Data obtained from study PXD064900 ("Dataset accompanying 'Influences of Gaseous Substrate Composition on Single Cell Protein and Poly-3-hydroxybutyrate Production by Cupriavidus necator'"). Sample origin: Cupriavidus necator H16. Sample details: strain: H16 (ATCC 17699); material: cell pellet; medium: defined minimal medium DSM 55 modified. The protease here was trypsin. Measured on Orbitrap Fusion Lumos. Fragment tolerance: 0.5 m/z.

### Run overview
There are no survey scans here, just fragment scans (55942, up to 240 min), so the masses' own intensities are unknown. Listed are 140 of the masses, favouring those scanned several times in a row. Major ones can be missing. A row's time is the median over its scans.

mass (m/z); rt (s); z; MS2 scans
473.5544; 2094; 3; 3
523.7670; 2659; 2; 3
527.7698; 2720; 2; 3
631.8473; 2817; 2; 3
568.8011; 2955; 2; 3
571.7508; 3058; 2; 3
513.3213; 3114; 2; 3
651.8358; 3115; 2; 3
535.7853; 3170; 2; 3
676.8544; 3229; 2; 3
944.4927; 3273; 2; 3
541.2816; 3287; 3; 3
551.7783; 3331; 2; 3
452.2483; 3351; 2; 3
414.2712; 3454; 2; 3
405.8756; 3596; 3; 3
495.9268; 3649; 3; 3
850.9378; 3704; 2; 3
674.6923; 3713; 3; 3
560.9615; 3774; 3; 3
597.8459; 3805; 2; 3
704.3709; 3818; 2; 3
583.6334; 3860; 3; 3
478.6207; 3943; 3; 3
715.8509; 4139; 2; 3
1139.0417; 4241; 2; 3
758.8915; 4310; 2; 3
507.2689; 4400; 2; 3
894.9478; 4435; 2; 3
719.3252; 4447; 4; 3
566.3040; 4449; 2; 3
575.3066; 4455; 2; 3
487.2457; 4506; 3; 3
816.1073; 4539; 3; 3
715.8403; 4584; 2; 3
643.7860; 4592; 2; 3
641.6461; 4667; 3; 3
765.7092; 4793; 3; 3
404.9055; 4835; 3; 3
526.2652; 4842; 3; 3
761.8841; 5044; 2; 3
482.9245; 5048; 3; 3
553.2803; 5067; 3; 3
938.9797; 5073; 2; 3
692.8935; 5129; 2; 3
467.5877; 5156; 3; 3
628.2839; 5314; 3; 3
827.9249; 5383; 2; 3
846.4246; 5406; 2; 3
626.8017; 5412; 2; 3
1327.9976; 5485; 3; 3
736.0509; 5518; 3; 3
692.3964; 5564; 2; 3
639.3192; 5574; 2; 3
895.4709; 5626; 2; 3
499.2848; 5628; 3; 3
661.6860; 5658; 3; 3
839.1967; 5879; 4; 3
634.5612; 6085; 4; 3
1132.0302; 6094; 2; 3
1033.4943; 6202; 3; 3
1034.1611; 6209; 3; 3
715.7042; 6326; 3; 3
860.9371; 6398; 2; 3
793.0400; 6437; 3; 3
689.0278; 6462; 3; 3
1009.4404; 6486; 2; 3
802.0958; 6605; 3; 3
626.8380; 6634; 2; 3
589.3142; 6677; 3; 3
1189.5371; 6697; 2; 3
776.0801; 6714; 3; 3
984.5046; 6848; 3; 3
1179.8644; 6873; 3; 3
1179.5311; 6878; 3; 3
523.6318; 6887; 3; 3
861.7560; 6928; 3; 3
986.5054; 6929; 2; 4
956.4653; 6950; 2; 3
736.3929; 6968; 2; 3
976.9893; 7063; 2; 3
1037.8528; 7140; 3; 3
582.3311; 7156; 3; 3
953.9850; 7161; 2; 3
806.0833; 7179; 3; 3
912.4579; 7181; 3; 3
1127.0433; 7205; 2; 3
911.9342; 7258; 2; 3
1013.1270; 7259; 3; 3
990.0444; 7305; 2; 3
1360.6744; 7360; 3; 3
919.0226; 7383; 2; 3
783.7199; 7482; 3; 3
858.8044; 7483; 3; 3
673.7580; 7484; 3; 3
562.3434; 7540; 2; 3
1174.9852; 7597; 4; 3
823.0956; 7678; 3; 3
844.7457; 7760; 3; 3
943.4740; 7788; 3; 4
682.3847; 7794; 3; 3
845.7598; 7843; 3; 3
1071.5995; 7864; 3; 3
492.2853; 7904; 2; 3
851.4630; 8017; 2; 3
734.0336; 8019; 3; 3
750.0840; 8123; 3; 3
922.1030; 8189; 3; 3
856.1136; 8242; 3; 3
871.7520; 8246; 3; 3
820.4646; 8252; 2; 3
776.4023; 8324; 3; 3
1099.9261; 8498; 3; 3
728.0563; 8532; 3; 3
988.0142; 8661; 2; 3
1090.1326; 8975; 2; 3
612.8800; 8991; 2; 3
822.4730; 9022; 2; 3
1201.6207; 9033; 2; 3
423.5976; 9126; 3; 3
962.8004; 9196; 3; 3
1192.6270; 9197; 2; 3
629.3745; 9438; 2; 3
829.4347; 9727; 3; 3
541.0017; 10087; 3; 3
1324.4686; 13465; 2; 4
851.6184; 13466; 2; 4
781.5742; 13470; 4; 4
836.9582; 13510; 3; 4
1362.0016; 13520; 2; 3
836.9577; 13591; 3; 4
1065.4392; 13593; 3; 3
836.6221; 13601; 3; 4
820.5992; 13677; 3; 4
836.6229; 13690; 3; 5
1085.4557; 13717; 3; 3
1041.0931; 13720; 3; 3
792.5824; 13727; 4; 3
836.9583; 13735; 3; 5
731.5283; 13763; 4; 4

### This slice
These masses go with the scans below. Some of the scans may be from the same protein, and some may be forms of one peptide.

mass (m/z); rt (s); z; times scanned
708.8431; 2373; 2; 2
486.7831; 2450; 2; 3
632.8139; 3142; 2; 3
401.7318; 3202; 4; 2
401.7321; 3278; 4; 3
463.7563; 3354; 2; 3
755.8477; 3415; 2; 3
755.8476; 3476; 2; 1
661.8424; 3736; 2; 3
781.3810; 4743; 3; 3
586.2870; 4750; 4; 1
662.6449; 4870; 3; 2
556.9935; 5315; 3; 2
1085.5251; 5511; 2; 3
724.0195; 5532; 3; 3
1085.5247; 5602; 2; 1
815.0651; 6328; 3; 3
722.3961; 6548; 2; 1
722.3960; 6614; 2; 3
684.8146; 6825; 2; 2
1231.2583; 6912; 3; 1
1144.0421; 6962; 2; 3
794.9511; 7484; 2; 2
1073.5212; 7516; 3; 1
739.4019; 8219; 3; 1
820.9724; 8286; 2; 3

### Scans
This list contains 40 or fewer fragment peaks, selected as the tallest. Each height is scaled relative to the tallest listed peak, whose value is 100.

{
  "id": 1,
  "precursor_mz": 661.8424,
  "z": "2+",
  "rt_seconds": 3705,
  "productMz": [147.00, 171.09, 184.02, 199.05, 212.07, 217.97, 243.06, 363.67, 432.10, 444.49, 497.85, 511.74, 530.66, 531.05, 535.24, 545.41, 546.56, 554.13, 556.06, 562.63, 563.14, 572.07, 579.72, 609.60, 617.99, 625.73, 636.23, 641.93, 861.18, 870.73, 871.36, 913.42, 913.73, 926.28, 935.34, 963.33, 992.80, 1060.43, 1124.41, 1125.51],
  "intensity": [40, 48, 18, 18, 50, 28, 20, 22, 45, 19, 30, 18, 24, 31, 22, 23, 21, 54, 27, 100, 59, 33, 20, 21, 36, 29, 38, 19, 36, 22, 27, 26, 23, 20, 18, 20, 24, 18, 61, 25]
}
Peptide call: VVPNYNTM[Oxidation]GLAK (prob. 99%)
Protein: Enoyl-[acyl-carrier-protein] reductase [NADH] (fabI1, Q0K919)
Matched peaks: {"562.63": "y10²⁺", "1124.41": "y10", "171.09": "a2", "147.00": "y1", "636.23": "y6", "217.97": "y2", "556.06": "b5-NH3", "913.42": "y8", "1125.51": "y10 iso1", "545.41": "a5", "535.24": "y5", "935.34": "b8", "199.05": "b2"}

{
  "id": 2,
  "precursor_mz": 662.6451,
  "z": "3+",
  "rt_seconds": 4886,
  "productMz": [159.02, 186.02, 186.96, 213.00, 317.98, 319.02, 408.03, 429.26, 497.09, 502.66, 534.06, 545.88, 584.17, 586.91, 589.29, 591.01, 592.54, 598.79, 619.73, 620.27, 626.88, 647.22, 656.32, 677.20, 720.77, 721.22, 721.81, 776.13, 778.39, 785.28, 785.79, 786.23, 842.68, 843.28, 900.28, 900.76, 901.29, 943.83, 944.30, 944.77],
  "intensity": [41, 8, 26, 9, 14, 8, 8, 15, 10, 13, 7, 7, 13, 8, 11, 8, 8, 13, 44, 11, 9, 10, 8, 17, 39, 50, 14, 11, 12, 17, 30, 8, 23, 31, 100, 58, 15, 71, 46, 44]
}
Peptide call: VSDDESDAYFATRPLGSR (prob. 99%)
Protein: Pyridoxine/pyridoxamine 5'-phosphate oxidase (pdxH, Q0K7Z0)
Matched peaks: {"900.28": "y16²⁺", "943.83": "y17²⁺", "721.22": "y13²⁺", "619.73": "y11²⁺", "159.02": "a2", "843.28": "y15²⁺", "785.79": "y14²⁺", "186.96": "b2", "677.20": "y12²⁺", "429.26": "y8²⁺", "584.17": "y10²⁺", "502.66": "y9²⁺"}

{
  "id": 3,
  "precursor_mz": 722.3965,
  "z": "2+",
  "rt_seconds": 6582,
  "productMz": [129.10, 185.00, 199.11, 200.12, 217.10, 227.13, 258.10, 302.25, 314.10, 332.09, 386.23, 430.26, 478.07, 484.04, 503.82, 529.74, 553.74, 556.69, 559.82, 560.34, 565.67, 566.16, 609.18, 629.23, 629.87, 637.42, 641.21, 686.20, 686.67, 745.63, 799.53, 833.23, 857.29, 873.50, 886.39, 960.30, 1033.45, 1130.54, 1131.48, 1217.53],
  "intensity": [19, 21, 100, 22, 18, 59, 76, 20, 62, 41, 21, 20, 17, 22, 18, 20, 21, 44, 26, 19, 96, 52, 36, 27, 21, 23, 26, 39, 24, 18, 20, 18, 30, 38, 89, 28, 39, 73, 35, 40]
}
Peptide call: LLSPFSLDNAKPAA (prob. 99%)
Protein: Inositol-1-monophosphatase (suhB, Q0KCB6)
Matched peaks: {"199.11": "a2", "565.67": "y11²⁺", "886.39": "y9", "258.10": "y3", "1130.54": "y11", "314.10": "b3", "227.13": "b2", "1217.53": "y12", "686.20": "y7", "1033.45": "y10", "873.50": "b8", "609.18": "y12²⁺", "1131.48": "y11 iso1", "386.23": "y4", "799.53": "y8"}

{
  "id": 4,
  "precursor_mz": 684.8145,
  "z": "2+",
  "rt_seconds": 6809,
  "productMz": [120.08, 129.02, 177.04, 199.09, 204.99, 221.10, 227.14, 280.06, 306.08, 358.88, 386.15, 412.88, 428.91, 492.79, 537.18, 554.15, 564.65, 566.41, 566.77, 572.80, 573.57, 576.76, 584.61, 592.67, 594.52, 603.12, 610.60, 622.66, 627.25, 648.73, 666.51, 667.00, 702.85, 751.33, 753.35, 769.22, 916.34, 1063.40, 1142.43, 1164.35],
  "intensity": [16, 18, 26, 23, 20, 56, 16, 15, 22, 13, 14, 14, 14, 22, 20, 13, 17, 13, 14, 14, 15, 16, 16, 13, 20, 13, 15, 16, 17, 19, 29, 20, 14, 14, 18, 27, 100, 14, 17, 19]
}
Peptide call: GFTFFTNYESR (prob. 99%)
Protein: Pyridoxine/pyridoxamine 5'-phosphate oxidase (pdxH, Q0K7Z0)
Matched peaks: {"916.34": "y7", "769.22": "y6", "177.04": "a2", "306.08": "b3", "537.18": "y4-NH3", "204.99": "b2", "1164.35": "y9", "120.08": "F immonium", "1063.40": "y8", "554.15": "y4"}

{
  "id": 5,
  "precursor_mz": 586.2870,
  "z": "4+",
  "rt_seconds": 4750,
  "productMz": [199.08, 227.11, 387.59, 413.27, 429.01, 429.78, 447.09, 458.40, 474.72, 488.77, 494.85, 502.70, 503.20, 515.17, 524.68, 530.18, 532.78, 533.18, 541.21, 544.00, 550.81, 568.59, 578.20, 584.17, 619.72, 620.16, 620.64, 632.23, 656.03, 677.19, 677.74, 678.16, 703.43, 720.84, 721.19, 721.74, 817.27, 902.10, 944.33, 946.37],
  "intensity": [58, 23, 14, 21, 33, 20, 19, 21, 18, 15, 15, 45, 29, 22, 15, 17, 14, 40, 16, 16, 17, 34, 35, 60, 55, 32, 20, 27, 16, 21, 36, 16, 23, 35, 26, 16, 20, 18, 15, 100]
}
Against scan 2, the neutral mass is about 356.21 Da heavier. Recurring here: scan 2's y9²⁺, y10²⁺, y11²⁺ and y13²⁺.
Peptide call: VEKVSDDESDAYFATRPLGSR (prob. 90%)
Protein: Pyridoxine/pyridoxamine 5'-phosphate oxidase (pdxH, Q0K7Z0)
Matched peaks: {"584.17": "y10²⁺", "619.72": "y11²⁺", "502.70": "y9²⁺", "677.74": "y12²⁺", "720.84": "y13²⁺", "944.33": "y17²⁺", "387.59": "b7²⁺"}

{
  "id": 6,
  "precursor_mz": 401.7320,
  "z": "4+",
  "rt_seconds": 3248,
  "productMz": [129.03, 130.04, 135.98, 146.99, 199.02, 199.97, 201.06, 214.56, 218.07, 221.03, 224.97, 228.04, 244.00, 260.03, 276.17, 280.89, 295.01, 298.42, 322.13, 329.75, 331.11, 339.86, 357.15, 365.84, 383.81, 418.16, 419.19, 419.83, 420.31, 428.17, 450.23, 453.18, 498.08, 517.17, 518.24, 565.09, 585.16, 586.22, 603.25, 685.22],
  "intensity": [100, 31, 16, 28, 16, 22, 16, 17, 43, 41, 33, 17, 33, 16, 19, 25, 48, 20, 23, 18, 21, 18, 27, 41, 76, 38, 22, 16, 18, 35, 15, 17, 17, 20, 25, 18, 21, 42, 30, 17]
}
Peptide call: DKIVKDGKEYPLAK (prob. 99%)
Protein: Large ribosomal subunit protein bL31B (rpmE2, Q0K929)
Matched peaks: {"129.03": "y1-H2O", "383.81": "y10³⁺", "218.07": "y2", "428.17": "y4", "244.00": "b2", "146.99": "y1", "357.15": "b3", "331.11": "y3", "214.56": "y4²⁺", "453.18": "y8²⁺", "135.98": "Y immonium"}

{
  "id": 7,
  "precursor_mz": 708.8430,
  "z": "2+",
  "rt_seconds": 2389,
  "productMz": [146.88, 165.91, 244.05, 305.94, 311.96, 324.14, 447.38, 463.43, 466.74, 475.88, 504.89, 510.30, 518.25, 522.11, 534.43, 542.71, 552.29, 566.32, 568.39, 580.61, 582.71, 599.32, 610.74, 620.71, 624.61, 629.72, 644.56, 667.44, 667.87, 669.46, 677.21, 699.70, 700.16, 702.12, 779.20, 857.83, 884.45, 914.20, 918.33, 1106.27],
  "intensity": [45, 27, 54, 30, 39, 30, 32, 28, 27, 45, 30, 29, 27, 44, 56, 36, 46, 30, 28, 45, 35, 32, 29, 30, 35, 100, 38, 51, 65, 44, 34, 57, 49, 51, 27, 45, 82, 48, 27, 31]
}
Peptide call: QM[Oxidation]EQGEVLAGNPK (prob. 90%)
Protein: Inositol-1-monophosphatase (suhB, Q0KCB6)
Matched peaks: {"884.45": "y9", "699.70": "p-H2O²⁺", "244.05": "y2", "146.88": "y1", "599.32": "y6"}

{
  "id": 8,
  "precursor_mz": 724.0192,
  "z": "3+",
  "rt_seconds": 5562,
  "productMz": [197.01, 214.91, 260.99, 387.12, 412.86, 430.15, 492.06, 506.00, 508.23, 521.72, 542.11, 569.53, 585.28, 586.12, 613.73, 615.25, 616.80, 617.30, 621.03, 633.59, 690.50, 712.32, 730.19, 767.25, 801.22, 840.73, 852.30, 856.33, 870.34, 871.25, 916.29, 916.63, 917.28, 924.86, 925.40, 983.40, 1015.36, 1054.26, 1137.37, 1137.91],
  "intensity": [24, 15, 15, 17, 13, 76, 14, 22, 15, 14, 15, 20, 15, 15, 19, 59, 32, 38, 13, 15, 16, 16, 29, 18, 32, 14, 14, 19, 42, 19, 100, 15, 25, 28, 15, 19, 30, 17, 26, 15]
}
Peptide call: LPEPNAM[Oxidation]TLATVDADGQPSAR (prob. 90%)
Protein: Pyridoxine/pyridoxamine 5'-phosphate oxidase (pdxH, Q0K7Z0)
Matched peaks: {"916.29": "y9", "430.15": "y4", "615.25": "y6", "870.34": "b8", "801.22": "y8", "1015.36": "y10", "730.19": "y7", "871.25": "b8 iso1", "983.40": "b9", "508.23": "y10²⁺", "585.28": "y12-H2O²⁺", "852.30": "b8-H2O"}

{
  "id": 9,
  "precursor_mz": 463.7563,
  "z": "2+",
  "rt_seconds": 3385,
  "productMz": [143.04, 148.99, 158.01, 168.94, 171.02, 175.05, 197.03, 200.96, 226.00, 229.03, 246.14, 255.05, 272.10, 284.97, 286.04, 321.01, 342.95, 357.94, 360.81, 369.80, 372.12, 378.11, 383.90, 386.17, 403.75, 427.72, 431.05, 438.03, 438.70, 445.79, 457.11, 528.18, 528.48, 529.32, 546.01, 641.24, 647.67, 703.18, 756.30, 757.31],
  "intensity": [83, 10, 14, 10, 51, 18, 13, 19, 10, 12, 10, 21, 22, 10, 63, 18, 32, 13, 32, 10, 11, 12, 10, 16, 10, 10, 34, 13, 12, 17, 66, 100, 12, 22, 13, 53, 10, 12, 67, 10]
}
Peptide call: GLDLAANPR (prob. 99%)
Protein: Pyridoxine/pyridoxamine 5'-phosphate oxidase (pdxH, Q0K7Z0)
Matched peaks: {"528.18": "y5", "143.04": "a2", "756.30": "y7", "457.11": "y4", "286.04": "b3", "641.24": "y6", "171.02": "b2", "272.10": "y2", "255.05": "y2-NH3", "175.05": "y1", "386.17": "y3", "158.01": "y1-NH3", "229.03": "y4²⁺", "757.31": "y7 iso1"}

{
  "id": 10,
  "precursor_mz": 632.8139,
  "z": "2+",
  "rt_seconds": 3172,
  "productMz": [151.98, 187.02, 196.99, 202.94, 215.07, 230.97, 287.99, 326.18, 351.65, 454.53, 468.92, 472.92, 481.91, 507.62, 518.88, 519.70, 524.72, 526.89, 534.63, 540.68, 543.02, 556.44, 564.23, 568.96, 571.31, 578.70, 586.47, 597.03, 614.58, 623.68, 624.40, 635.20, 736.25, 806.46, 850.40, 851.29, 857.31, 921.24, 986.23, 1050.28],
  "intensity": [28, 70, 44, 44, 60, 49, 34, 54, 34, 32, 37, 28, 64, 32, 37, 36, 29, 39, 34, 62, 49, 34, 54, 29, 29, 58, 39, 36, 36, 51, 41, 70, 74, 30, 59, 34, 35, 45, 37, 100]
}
Peptide call: LTEANTAEM[Oxidation]LR (prob. 99%)
Protein: Signal recognition particle protein (ffh, Q0K6Q5)
Matched peaks: {"1050.28": "y9", "736.25": "y6", "187.02": "a2", "635.20": "y5", "215.07": "b2", "850.40": "y7", "564.23": "y4", "623.68": "p-H2O²⁺", "921.24": "y8", "196.99": "b2-H2O", "851.29": "y7 iso1", "287.99": "y2"}

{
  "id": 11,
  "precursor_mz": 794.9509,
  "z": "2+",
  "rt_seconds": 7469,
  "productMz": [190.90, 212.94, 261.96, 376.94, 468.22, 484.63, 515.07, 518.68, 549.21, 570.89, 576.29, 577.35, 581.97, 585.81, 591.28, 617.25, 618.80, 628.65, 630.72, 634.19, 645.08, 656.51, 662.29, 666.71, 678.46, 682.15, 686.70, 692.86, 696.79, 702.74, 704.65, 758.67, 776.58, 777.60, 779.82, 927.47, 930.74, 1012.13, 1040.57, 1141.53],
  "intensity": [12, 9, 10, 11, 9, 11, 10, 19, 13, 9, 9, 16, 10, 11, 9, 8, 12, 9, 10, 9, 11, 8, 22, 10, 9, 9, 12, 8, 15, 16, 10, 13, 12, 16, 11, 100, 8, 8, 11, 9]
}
Peptide call: AFNDTLPLTGVVLTK (prob. 90%)
Protein: Signal recognition particle protein (ffh, Q0K6Q5)
Matched peaks: {"927.47": "y9", "662.29": "b6", "549.21": "b5", "190.90": "a2", "1040.57": "y10", "645.08": "b6-NH3", "634.19": "a6", "1141.53": "y11"}

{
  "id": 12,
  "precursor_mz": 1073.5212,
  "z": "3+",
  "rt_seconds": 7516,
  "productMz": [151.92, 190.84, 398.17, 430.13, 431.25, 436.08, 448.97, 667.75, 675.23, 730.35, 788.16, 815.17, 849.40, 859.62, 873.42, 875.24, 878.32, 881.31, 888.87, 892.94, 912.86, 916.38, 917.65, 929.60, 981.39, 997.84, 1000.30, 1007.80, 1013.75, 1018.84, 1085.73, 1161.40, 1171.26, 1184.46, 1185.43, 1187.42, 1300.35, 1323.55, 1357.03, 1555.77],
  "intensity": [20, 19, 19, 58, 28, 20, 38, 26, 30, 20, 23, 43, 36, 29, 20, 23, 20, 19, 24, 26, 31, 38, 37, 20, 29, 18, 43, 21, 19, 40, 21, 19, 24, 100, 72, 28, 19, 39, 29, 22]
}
Peptide call: WFDEAVTAKLPEPNAM[Oxidation]TLATVDADGQPSAR with an M+1 precursor (prob. 90%)
Protein: Pyridoxine/pyridoxamine 5'-phosphate oxidase (pdxH, Q0K7Z0)
Matched peaks: {"430.13": "y4", "916.38": "y9", "448.97": "b3", "849.40": "b7", "1187.42": "y12", "1085.73": "y21²⁺", "730.35": "y7", "1300.35": "y13", "1161.40": "b10"}

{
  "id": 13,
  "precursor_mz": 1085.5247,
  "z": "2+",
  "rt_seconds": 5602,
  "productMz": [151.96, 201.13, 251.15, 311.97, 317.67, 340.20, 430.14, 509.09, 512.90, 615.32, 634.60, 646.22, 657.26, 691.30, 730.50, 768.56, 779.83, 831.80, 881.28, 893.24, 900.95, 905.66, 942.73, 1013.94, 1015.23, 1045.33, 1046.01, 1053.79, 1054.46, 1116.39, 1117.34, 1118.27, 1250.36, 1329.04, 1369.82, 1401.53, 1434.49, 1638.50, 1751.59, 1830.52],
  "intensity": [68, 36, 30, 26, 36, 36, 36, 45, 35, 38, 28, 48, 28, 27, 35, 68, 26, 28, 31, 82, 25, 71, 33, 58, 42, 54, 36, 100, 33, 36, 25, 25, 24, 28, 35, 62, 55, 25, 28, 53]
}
Same neutral mass as scan 8, in a different charge state. The peaks in common include that scan's y4, y6, y7 and y10.
Peptide call: LPEPNAM[Oxidation]TLATVDADGQPSAR (prob. 90%)
Protein: Pyridoxine/pyridoxamine 5'-phosphate oxidase (pdxH, Q0K7Z0)
Matched peaks: {"1401.53": "y14", "1830.52": "y18", "1015.23": "y10", "615.32": "y6", "430.14": "y4", "1116.39": "y11", "340.20": "b3", "730.50": "y7", "1369.82": "b13", "1054.46": "b10", "311.97": "a3", "1117.34": "y11 iso1"}

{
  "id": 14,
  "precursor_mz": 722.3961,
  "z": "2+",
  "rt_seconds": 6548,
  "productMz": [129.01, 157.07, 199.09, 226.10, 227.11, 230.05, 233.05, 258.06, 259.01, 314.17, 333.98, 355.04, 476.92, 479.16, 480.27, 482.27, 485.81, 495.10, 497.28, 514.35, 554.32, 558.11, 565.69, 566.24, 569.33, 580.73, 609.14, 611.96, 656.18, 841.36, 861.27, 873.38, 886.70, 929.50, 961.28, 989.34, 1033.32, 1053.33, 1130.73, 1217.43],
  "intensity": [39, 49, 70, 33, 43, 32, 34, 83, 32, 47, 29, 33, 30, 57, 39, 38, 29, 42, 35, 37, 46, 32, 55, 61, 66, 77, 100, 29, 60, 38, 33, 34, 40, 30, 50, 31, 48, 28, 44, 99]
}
Same precursor as scan 3. The peaks in common include that scan's b3, b8, y3, y9, y10, y11, y11²⁺ and y12.
Peptide call: LLSPFSLDNAKPAA (prob. 90%)
Protein: Inositol-1-monophosphatase (suhB, Q0KCB6)
Matched peaks: {"1217.43": "y12", "258.06": "y3", "199.09": "a2", "565.69": "y11²⁺", "1033.32": "y10", "314.17": "b3", "1130.73": "y11", "227.11": "b2", "886.70": "y9", "873.38": "b8", "558.11": "b5"}

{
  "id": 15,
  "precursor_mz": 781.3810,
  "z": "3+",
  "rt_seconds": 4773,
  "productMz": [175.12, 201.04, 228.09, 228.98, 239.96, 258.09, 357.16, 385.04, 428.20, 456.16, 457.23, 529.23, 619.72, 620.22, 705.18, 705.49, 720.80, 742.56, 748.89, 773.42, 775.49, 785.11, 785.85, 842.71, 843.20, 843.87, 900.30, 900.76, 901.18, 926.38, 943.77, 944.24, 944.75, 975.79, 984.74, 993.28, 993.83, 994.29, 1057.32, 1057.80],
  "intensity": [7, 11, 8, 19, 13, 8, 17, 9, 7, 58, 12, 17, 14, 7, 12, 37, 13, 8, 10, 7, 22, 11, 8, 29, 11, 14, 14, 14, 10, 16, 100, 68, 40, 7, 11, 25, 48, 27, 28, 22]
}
Against scan 2, the neutral mass is about 356.21 Da heavier. Shared peaks include scan 2's y11²⁺, y13²⁺, y16²⁺ and y17²⁺.
Peptide call: VEKVSDDESDAYFATRPLGSR (prob. 99%)
Protein: Pyridoxine/pyridoxamine 5'-phosphate oxidase (pdxH, Q0K7Z0)
Matched peaks: {"943.77": "y17²⁺", "456.16": "b4", "993.83": "y18²⁺", "705.49": "y19³⁺", "842.71": "y15²⁺", "1057.32": "y19²⁺", "775.49": "p-H2O³⁺", "228.98": "b2", "529.23": "y5", "357.16": "b3", "619.72": "y11²⁺", "900.76": "y16²⁺", "720.80": "y13²⁺", "457.23": "b4 iso1", "785.11": "y14²⁺", "201.04": "a2", "773.42": "b7", "428.20": "a4", "175.12": "y1"}

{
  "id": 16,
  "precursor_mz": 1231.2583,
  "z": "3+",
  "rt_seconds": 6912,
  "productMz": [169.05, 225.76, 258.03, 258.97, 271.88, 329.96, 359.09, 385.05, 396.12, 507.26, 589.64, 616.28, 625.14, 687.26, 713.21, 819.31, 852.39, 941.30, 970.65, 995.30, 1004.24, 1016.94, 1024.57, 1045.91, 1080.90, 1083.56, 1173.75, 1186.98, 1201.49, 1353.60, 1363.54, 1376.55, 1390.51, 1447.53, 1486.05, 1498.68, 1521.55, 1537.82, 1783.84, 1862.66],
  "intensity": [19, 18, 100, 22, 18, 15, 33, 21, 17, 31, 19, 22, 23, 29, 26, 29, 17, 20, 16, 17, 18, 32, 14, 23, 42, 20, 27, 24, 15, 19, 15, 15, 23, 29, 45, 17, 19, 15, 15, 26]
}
Peptide call: unassigned

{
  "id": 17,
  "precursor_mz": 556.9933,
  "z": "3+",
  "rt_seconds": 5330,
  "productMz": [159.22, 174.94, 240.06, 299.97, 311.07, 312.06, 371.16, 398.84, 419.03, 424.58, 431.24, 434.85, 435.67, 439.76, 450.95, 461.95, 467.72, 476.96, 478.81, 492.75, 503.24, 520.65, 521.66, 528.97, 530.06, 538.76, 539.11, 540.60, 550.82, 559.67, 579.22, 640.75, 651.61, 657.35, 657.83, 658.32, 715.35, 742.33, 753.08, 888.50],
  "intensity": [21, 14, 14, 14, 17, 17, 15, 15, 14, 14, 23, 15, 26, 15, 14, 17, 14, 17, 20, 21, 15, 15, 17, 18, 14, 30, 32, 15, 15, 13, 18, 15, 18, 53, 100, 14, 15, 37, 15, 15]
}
Peptide call: unassigned

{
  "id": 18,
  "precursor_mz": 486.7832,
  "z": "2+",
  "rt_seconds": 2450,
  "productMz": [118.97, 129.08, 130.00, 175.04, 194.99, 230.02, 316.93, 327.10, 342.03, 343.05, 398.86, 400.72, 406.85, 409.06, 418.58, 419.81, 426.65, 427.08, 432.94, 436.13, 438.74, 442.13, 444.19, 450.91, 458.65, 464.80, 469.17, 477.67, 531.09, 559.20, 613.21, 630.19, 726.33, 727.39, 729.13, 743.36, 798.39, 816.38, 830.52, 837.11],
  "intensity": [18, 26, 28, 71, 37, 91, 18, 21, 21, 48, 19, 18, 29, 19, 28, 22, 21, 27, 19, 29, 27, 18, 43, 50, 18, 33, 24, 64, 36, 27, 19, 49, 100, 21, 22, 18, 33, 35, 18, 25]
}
Peptide call: TQLADLRR (prob. 90%)
Protein: Pyridoxine/pyridoxamine 5'-phosphate oxidase (pdxH, Q0K7Z0)
Matched peaks: {"726.33": "y6-NH3", "230.02": "b2", "175.04": "y1", "477.67": "p-H2O²⁺", "630.19": "y5", "343.05": "b3", "444.19": "y3", "798.39": "b7", "436.13": "y7²⁺", "559.20": "y4", "727.39": "y6-NH3 iso1", "613.21": "y5-NH3", "743.36": "y6"}

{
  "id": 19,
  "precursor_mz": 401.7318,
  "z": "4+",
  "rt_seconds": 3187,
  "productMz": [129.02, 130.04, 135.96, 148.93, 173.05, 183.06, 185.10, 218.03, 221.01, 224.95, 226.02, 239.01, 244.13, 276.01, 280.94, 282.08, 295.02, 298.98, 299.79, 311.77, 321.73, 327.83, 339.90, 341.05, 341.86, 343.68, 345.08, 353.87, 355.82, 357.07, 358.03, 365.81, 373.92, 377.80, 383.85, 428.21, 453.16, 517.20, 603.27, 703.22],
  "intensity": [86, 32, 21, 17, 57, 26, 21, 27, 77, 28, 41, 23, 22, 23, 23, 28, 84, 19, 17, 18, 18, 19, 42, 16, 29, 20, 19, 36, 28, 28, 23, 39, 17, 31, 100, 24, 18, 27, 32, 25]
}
The same precursor as scan 6. Recurring here: that scan's b2, b3, y2, y4, y8²⁺ and y10³⁺.
Peptide call: DKIVKDGKEYPLAK (prob. 99%)
Protein: Large ribosomal subunit protein bL31B (rpmE2, Q0K929)
Matched peaks: {"383.85": "y10³⁺", "129.02": "y1-H2O", "226.02": "b2-H2O", "357.07": "b3", "218.03": "y2", "703.22": "y6-NH3", "428.21": "y4", "244.13": "b2", "135.96": "Y immonium", "453.16": "y8²⁺"}

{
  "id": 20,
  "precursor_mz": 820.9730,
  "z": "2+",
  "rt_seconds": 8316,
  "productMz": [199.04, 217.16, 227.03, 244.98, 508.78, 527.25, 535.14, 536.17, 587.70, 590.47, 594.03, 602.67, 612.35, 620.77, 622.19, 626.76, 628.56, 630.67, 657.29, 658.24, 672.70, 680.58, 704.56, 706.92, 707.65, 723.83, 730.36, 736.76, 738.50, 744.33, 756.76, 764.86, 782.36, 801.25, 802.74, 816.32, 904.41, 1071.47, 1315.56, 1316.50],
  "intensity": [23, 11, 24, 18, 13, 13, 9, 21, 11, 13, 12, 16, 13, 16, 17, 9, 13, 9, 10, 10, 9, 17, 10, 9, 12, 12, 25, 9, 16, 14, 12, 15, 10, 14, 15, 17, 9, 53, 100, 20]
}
Peptide call: LIVPFPASGATDLLAR (prob. 90%)
Protein: Probable extra-cytoplasmic solute receptor (H16_A2779, Q0K813)
Matched peaks: {"1315.56": "y13", "1071.47": "y11", "227.03": "b2", "199.04": "a2", "536.17": "y11²⁺", "1316.50": "y13 iso1", "816.32": "y8", "764.86": "y15²⁺"}

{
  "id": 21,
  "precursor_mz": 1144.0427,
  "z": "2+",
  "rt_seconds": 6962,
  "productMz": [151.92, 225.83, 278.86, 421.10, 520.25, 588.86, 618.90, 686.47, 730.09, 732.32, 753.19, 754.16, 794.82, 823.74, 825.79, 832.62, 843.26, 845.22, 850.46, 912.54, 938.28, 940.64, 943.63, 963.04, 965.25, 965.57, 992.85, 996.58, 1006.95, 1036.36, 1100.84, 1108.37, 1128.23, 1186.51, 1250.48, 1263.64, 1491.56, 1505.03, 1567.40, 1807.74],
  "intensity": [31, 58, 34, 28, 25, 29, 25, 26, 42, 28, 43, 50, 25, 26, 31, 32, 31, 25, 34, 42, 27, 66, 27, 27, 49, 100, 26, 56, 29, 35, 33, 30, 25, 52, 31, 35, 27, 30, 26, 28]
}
Peptide call: SYVLGSLSETDVAPDPM[Oxidation]SQFK (prob. 90%)
Protein: Pyridoxine/pyridoxamine 5'-phosphate oxidase (pdxH, Q0K7Z0)
Matched peaks: {"965.57": "y8", "753.19": "y6", "1036.36": "y9", "1100.84": "y20²⁺", "1250.48": "y11", "1807.74": "y17-NH3", "1567.40": "y14", "520.25": "b5"}

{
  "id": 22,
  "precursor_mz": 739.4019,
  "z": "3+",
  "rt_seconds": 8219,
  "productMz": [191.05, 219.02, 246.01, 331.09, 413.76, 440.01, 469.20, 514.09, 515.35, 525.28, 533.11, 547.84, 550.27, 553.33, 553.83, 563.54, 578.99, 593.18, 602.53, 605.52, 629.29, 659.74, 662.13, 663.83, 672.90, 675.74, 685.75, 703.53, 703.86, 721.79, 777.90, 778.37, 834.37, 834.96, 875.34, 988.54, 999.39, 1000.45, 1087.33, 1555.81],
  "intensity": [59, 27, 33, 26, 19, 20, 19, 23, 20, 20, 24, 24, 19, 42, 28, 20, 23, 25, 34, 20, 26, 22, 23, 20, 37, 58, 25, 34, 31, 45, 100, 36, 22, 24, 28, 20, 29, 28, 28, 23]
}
Peptide call: AFNDTLPLTGVVLTKLDGDAR (prob. 90%)
Protein: Signal recognition particle protein (ffh, Q0K6Q5)
Matched peaks: {"777.90": "y15²⁺", "191.05": "a2", "721.79": "b14²⁺", "672.90": "y13²⁺", "246.01": "y2", "999.39": "y19²⁺", "875.34": "y8", "219.02": "b2", "533.11": "y5", "834.96": "y16²⁺", "662.13": "b6", "663.83": "y13-H2O²⁺", "988.54": "y9"}

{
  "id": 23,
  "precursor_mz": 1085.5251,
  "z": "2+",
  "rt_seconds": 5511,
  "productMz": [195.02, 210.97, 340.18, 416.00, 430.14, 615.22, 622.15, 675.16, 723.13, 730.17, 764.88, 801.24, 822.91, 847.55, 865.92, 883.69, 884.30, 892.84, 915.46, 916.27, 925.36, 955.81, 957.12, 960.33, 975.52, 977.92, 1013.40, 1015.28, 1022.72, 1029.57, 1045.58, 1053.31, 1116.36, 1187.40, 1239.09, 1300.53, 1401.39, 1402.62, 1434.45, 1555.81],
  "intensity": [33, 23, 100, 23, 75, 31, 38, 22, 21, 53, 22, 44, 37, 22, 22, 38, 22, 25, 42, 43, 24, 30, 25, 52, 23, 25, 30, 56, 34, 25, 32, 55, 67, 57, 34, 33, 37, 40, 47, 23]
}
Same neutral mass as scan 8, at another charge. Shared peaks include that scan's y4, y6, y7, y8, y9 and y10.
Peptide call: LPEPNAM[Oxidation]TLATVDADGQPSAR (prob. 99%)
Protein: Pyridoxine/pyridoxamine 5'-phosphate oxidase (pdxH, Q0K7Z0)
Matched peaks: {"340.18": "b3", "430.14": "y4", "1116.36": "y11", "1187.40": "y12", "1015.28": "y10", "730.17": "y7", "801.24": "y8", "916.27": "y9", "622.15": "b6", "1401.39": "y14", "1300.53": "y13", "615.22": "y6", "210.97": "b2"}

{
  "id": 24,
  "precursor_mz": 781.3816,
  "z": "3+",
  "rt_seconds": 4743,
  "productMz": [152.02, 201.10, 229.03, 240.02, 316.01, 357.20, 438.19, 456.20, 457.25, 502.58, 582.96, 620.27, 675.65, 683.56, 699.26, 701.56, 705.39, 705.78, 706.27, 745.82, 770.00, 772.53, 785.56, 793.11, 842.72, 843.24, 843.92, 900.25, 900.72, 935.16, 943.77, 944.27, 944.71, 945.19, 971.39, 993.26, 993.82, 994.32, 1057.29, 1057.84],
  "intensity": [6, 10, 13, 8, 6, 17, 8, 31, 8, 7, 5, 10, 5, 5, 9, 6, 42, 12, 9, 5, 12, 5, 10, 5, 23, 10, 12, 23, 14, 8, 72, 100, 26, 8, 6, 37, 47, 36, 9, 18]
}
The same precursor as scan 15. The peaks in common include that scan's b2, b3, b4, y14²⁺, y15²⁺, y18²⁺ and y19³⁺.
Peptide call: VEKVSDDESDAYFATRPLGSR (prob. 90%)
Protein: Pyridoxine/pyridoxamine 5'-phosphate oxidase (pdxH, Q0K7Z0)
Matched peaks: {"944.27": "y17²⁺", "993.82": "y18²⁺", "705.39": "y19³⁺", "456.20": "b4", "842.72": "y15²⁺", "900.25": "y16²⁺", "1057.84": "y19²⁺", "357.20": "b3", "229.03": "b2", "770.00": "b14-H2O²⁺", "620.27": "y11²⁺", "201.10": "a2", "785.56": "y14²⁺", "457.25": "b4 iso1", "438.19": "b4-H2O", "502.58": "y9²⁺", "971.39": "b9-H2O"}

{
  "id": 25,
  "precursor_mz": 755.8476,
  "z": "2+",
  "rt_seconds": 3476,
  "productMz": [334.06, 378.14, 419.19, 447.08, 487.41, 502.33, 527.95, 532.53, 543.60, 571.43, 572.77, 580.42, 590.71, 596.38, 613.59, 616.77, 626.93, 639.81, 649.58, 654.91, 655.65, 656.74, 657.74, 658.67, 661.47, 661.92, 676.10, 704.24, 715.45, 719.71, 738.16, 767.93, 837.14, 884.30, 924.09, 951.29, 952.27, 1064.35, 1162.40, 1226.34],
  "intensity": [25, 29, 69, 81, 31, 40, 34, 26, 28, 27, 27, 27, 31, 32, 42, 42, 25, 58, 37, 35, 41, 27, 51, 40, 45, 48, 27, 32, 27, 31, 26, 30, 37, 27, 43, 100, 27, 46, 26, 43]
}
Peptide call: M[Oxidation]EGIINSM[Oxidation]TPTER (prob. 90%)
Protein: Signal recognition particle protein (ffh, Q0K6Q5)
Matched peaks: {"951.29": "y8", "447.08": "b4", "419.19": "y7²⁺", "1064.35": "y9", "502.33": "y4", "837.14": "y7", "952.27": "y8 iso1", "580.42": "y10-H2O²⁺", "532.53": "y9²⁺", "334.06": "b3"}

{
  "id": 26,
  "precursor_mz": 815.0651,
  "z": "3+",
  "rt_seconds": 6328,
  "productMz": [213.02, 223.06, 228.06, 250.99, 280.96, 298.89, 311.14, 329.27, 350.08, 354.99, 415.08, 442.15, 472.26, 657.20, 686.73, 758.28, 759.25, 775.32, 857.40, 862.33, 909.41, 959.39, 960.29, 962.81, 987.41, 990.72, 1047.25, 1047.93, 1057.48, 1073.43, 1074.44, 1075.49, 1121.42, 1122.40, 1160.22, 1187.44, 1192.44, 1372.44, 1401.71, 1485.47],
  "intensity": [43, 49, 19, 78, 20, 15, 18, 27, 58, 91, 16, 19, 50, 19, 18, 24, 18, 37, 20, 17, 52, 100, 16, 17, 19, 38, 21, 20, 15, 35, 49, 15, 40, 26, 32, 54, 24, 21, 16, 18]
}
Relative to scan 21, this peptide measures about 156.10 Da heavier. Shifted by that mass: scan 21's y6 to 909.41 (y7 here), y8 to 1121.42 (y9 here), y9 to 1192.44 (y10 here).
Peptide call: SYVLGSLSETDVAPDPM[Oxidation]SQFKR (prob. 90%)
Protein: Pyridoxine/pyridoxamine 5'-phosphate oxidase (pdxH, Q0K7Z0)
Matched peaks: {"250.99": "b2", "350.08": "b3", "909.41": "y7", "223.06": "a2", "1121.42": "y9", "990.72": "y18²⁺", "1122.40": "y9 iso1", "1192.44": "y10", "1047.25": "y19²⁺", "962.81": "y17²⁺", "862.33": "y15²⁺"}

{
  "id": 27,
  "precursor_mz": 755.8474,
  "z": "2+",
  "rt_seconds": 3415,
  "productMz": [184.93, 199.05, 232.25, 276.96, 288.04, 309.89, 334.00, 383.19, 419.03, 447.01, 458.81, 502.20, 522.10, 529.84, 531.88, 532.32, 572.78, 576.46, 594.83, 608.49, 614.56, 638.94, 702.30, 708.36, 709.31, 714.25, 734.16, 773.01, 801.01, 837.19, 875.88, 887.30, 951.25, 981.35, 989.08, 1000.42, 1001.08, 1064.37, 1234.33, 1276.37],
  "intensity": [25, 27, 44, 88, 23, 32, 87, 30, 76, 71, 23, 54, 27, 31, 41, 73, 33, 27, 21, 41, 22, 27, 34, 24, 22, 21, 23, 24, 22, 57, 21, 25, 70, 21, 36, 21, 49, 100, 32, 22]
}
Same precursor as scan 25. The peaks in common include that scan's b3, b4, y4, y7, y8 and y9.
Peptide call: M[Oxidation]EGIINSM[Oxidation]TPTER (prob. 99%)
Protein: Signal recognition particle protein (ffh, Q0K6Q5)
Matched peaks: {"1064.37": "y9", "276.96": "b2", "334.00": "b3", "419.03": "y7²⁺ or a4", "447.01": "b4", "951.25": "y8", "837.19": "y7", "502.20": "y4", "1234.33": "y11", "981.35": "a9"}

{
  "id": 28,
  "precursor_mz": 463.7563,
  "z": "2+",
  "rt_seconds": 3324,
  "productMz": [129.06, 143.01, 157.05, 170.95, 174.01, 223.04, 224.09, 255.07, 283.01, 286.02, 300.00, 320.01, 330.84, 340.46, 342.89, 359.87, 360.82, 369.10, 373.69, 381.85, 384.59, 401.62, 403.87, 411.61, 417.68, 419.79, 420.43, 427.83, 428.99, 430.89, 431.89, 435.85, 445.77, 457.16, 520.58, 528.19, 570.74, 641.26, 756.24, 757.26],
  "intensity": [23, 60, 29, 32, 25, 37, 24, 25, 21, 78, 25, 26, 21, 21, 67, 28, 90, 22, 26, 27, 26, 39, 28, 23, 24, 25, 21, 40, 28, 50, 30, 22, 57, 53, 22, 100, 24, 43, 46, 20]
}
The same precursor as scan 9. Shared peaks include that scan's b2, b3, y4, y5, y6 and y7.
Peptide call: GLDLAANPR (prob. 99%)
Protein: Pyridoxine/pyridoxamine 5'-phosphate oxidase (pdxH, Q0K7Z0)
Matched peaks: {"528.19": "y5", "286.02": "b3", "143.01": "a2", "457.16": "y4", "756.24": "y7", "641.26": "y6", "170.95": "b2", "157.05": "y1-H2O", "255.07": "y2-NH3", "369.10": "y3-NH3", "757.26": "y7 iso1"}

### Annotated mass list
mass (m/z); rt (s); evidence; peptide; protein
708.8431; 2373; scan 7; QM[Oxidation]EQGEVLAGNPK; suhB
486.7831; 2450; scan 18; TQLADLRR; pdxH
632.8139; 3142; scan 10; LTEANTAEM[Oxidation]LR; ffh
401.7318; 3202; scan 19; DKIVKDGKEYPLAK; rpmE2
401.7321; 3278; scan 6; DKIVKDGKEYPLAK; rpmE2
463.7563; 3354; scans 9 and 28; GLDLAANPR; pdxH
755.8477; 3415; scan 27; M[Oxidation]EGIINSM[Oxidation]TPTER; ffh
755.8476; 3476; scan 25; M[Oxidation]EGIINSM[Oxidation]TPTER; ffh
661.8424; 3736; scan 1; VVPNYNTM[Oxidation]GLAK; fabI1
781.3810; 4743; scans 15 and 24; VEKVSDDESDAYFATRPLGSR; pdxH
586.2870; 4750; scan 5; VEKVSDDESDAYFATRPLGSR; pdxH
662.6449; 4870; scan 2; VSDDESDAYFATRPLGSR; pdxH
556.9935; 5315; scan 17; unknown; -
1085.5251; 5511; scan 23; LPEPNAM[Oxidation]TLATVDADGQPSAR; pdxH
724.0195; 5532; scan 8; LPEPNAM[Oxidation]TLATVDADGQPSAR; pdxH
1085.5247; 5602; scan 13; LPEPNAM[Oxidation]TLATVDADGQPSAR; pdxH
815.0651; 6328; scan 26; SYVLGSLSETDVAPDPM[Oxidation]SQFKR; pdxH
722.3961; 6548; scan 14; LLSPFSLDNAKPAA; suhB
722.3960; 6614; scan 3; LLSPFSLDNAKPAA; suhB
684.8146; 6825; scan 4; GFTFFTNYESR; pdxH
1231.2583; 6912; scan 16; unknown; -
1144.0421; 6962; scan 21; SYVLGSLSETDVAPDPM[Oxidation]SQFK; pdxH
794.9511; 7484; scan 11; AFNDTLPLTGVVLTK; ffh
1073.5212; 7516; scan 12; WFDEAVTAKLPEPNAM[Oxidation]TLATVDADGQPSAR with an M+1 precursor; pdxH
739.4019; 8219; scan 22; AFNDTLPLTGVVLTKLDGDAR; ffh
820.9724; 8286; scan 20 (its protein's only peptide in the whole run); LIVPFPASGATDLLAR; Probable extra-cytoplasmic solute receptor (Q0K813) (rests on one peptide)

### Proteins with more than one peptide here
- Scans 2, 4, 5, 8, 9, 12, 13, 15, 18, 21, 23, 24, 26 and 28: 9 peptides of Pyridoxine/pyridoxamine 5'-phosphate oxidase (pdxH, Q0K7Z0). These scans cover residues 2-61, 72-82, 84-92 and 112-132 of its 212 residues.
- Scans 3, 7 and 14: 2 peptides of Inositol-1-monophosphatase (suhB, Q0KCB6). These scans cover residues 239-251 and 259-272 of its 272 residues.
- Scans 10, 11, 22, 25 and 27: 4 peptides of Signal recognition particle protein (ffh, Q0K6Q5). These scans cover residues 22-32, 243-263 and 385-397 of its 464 residues.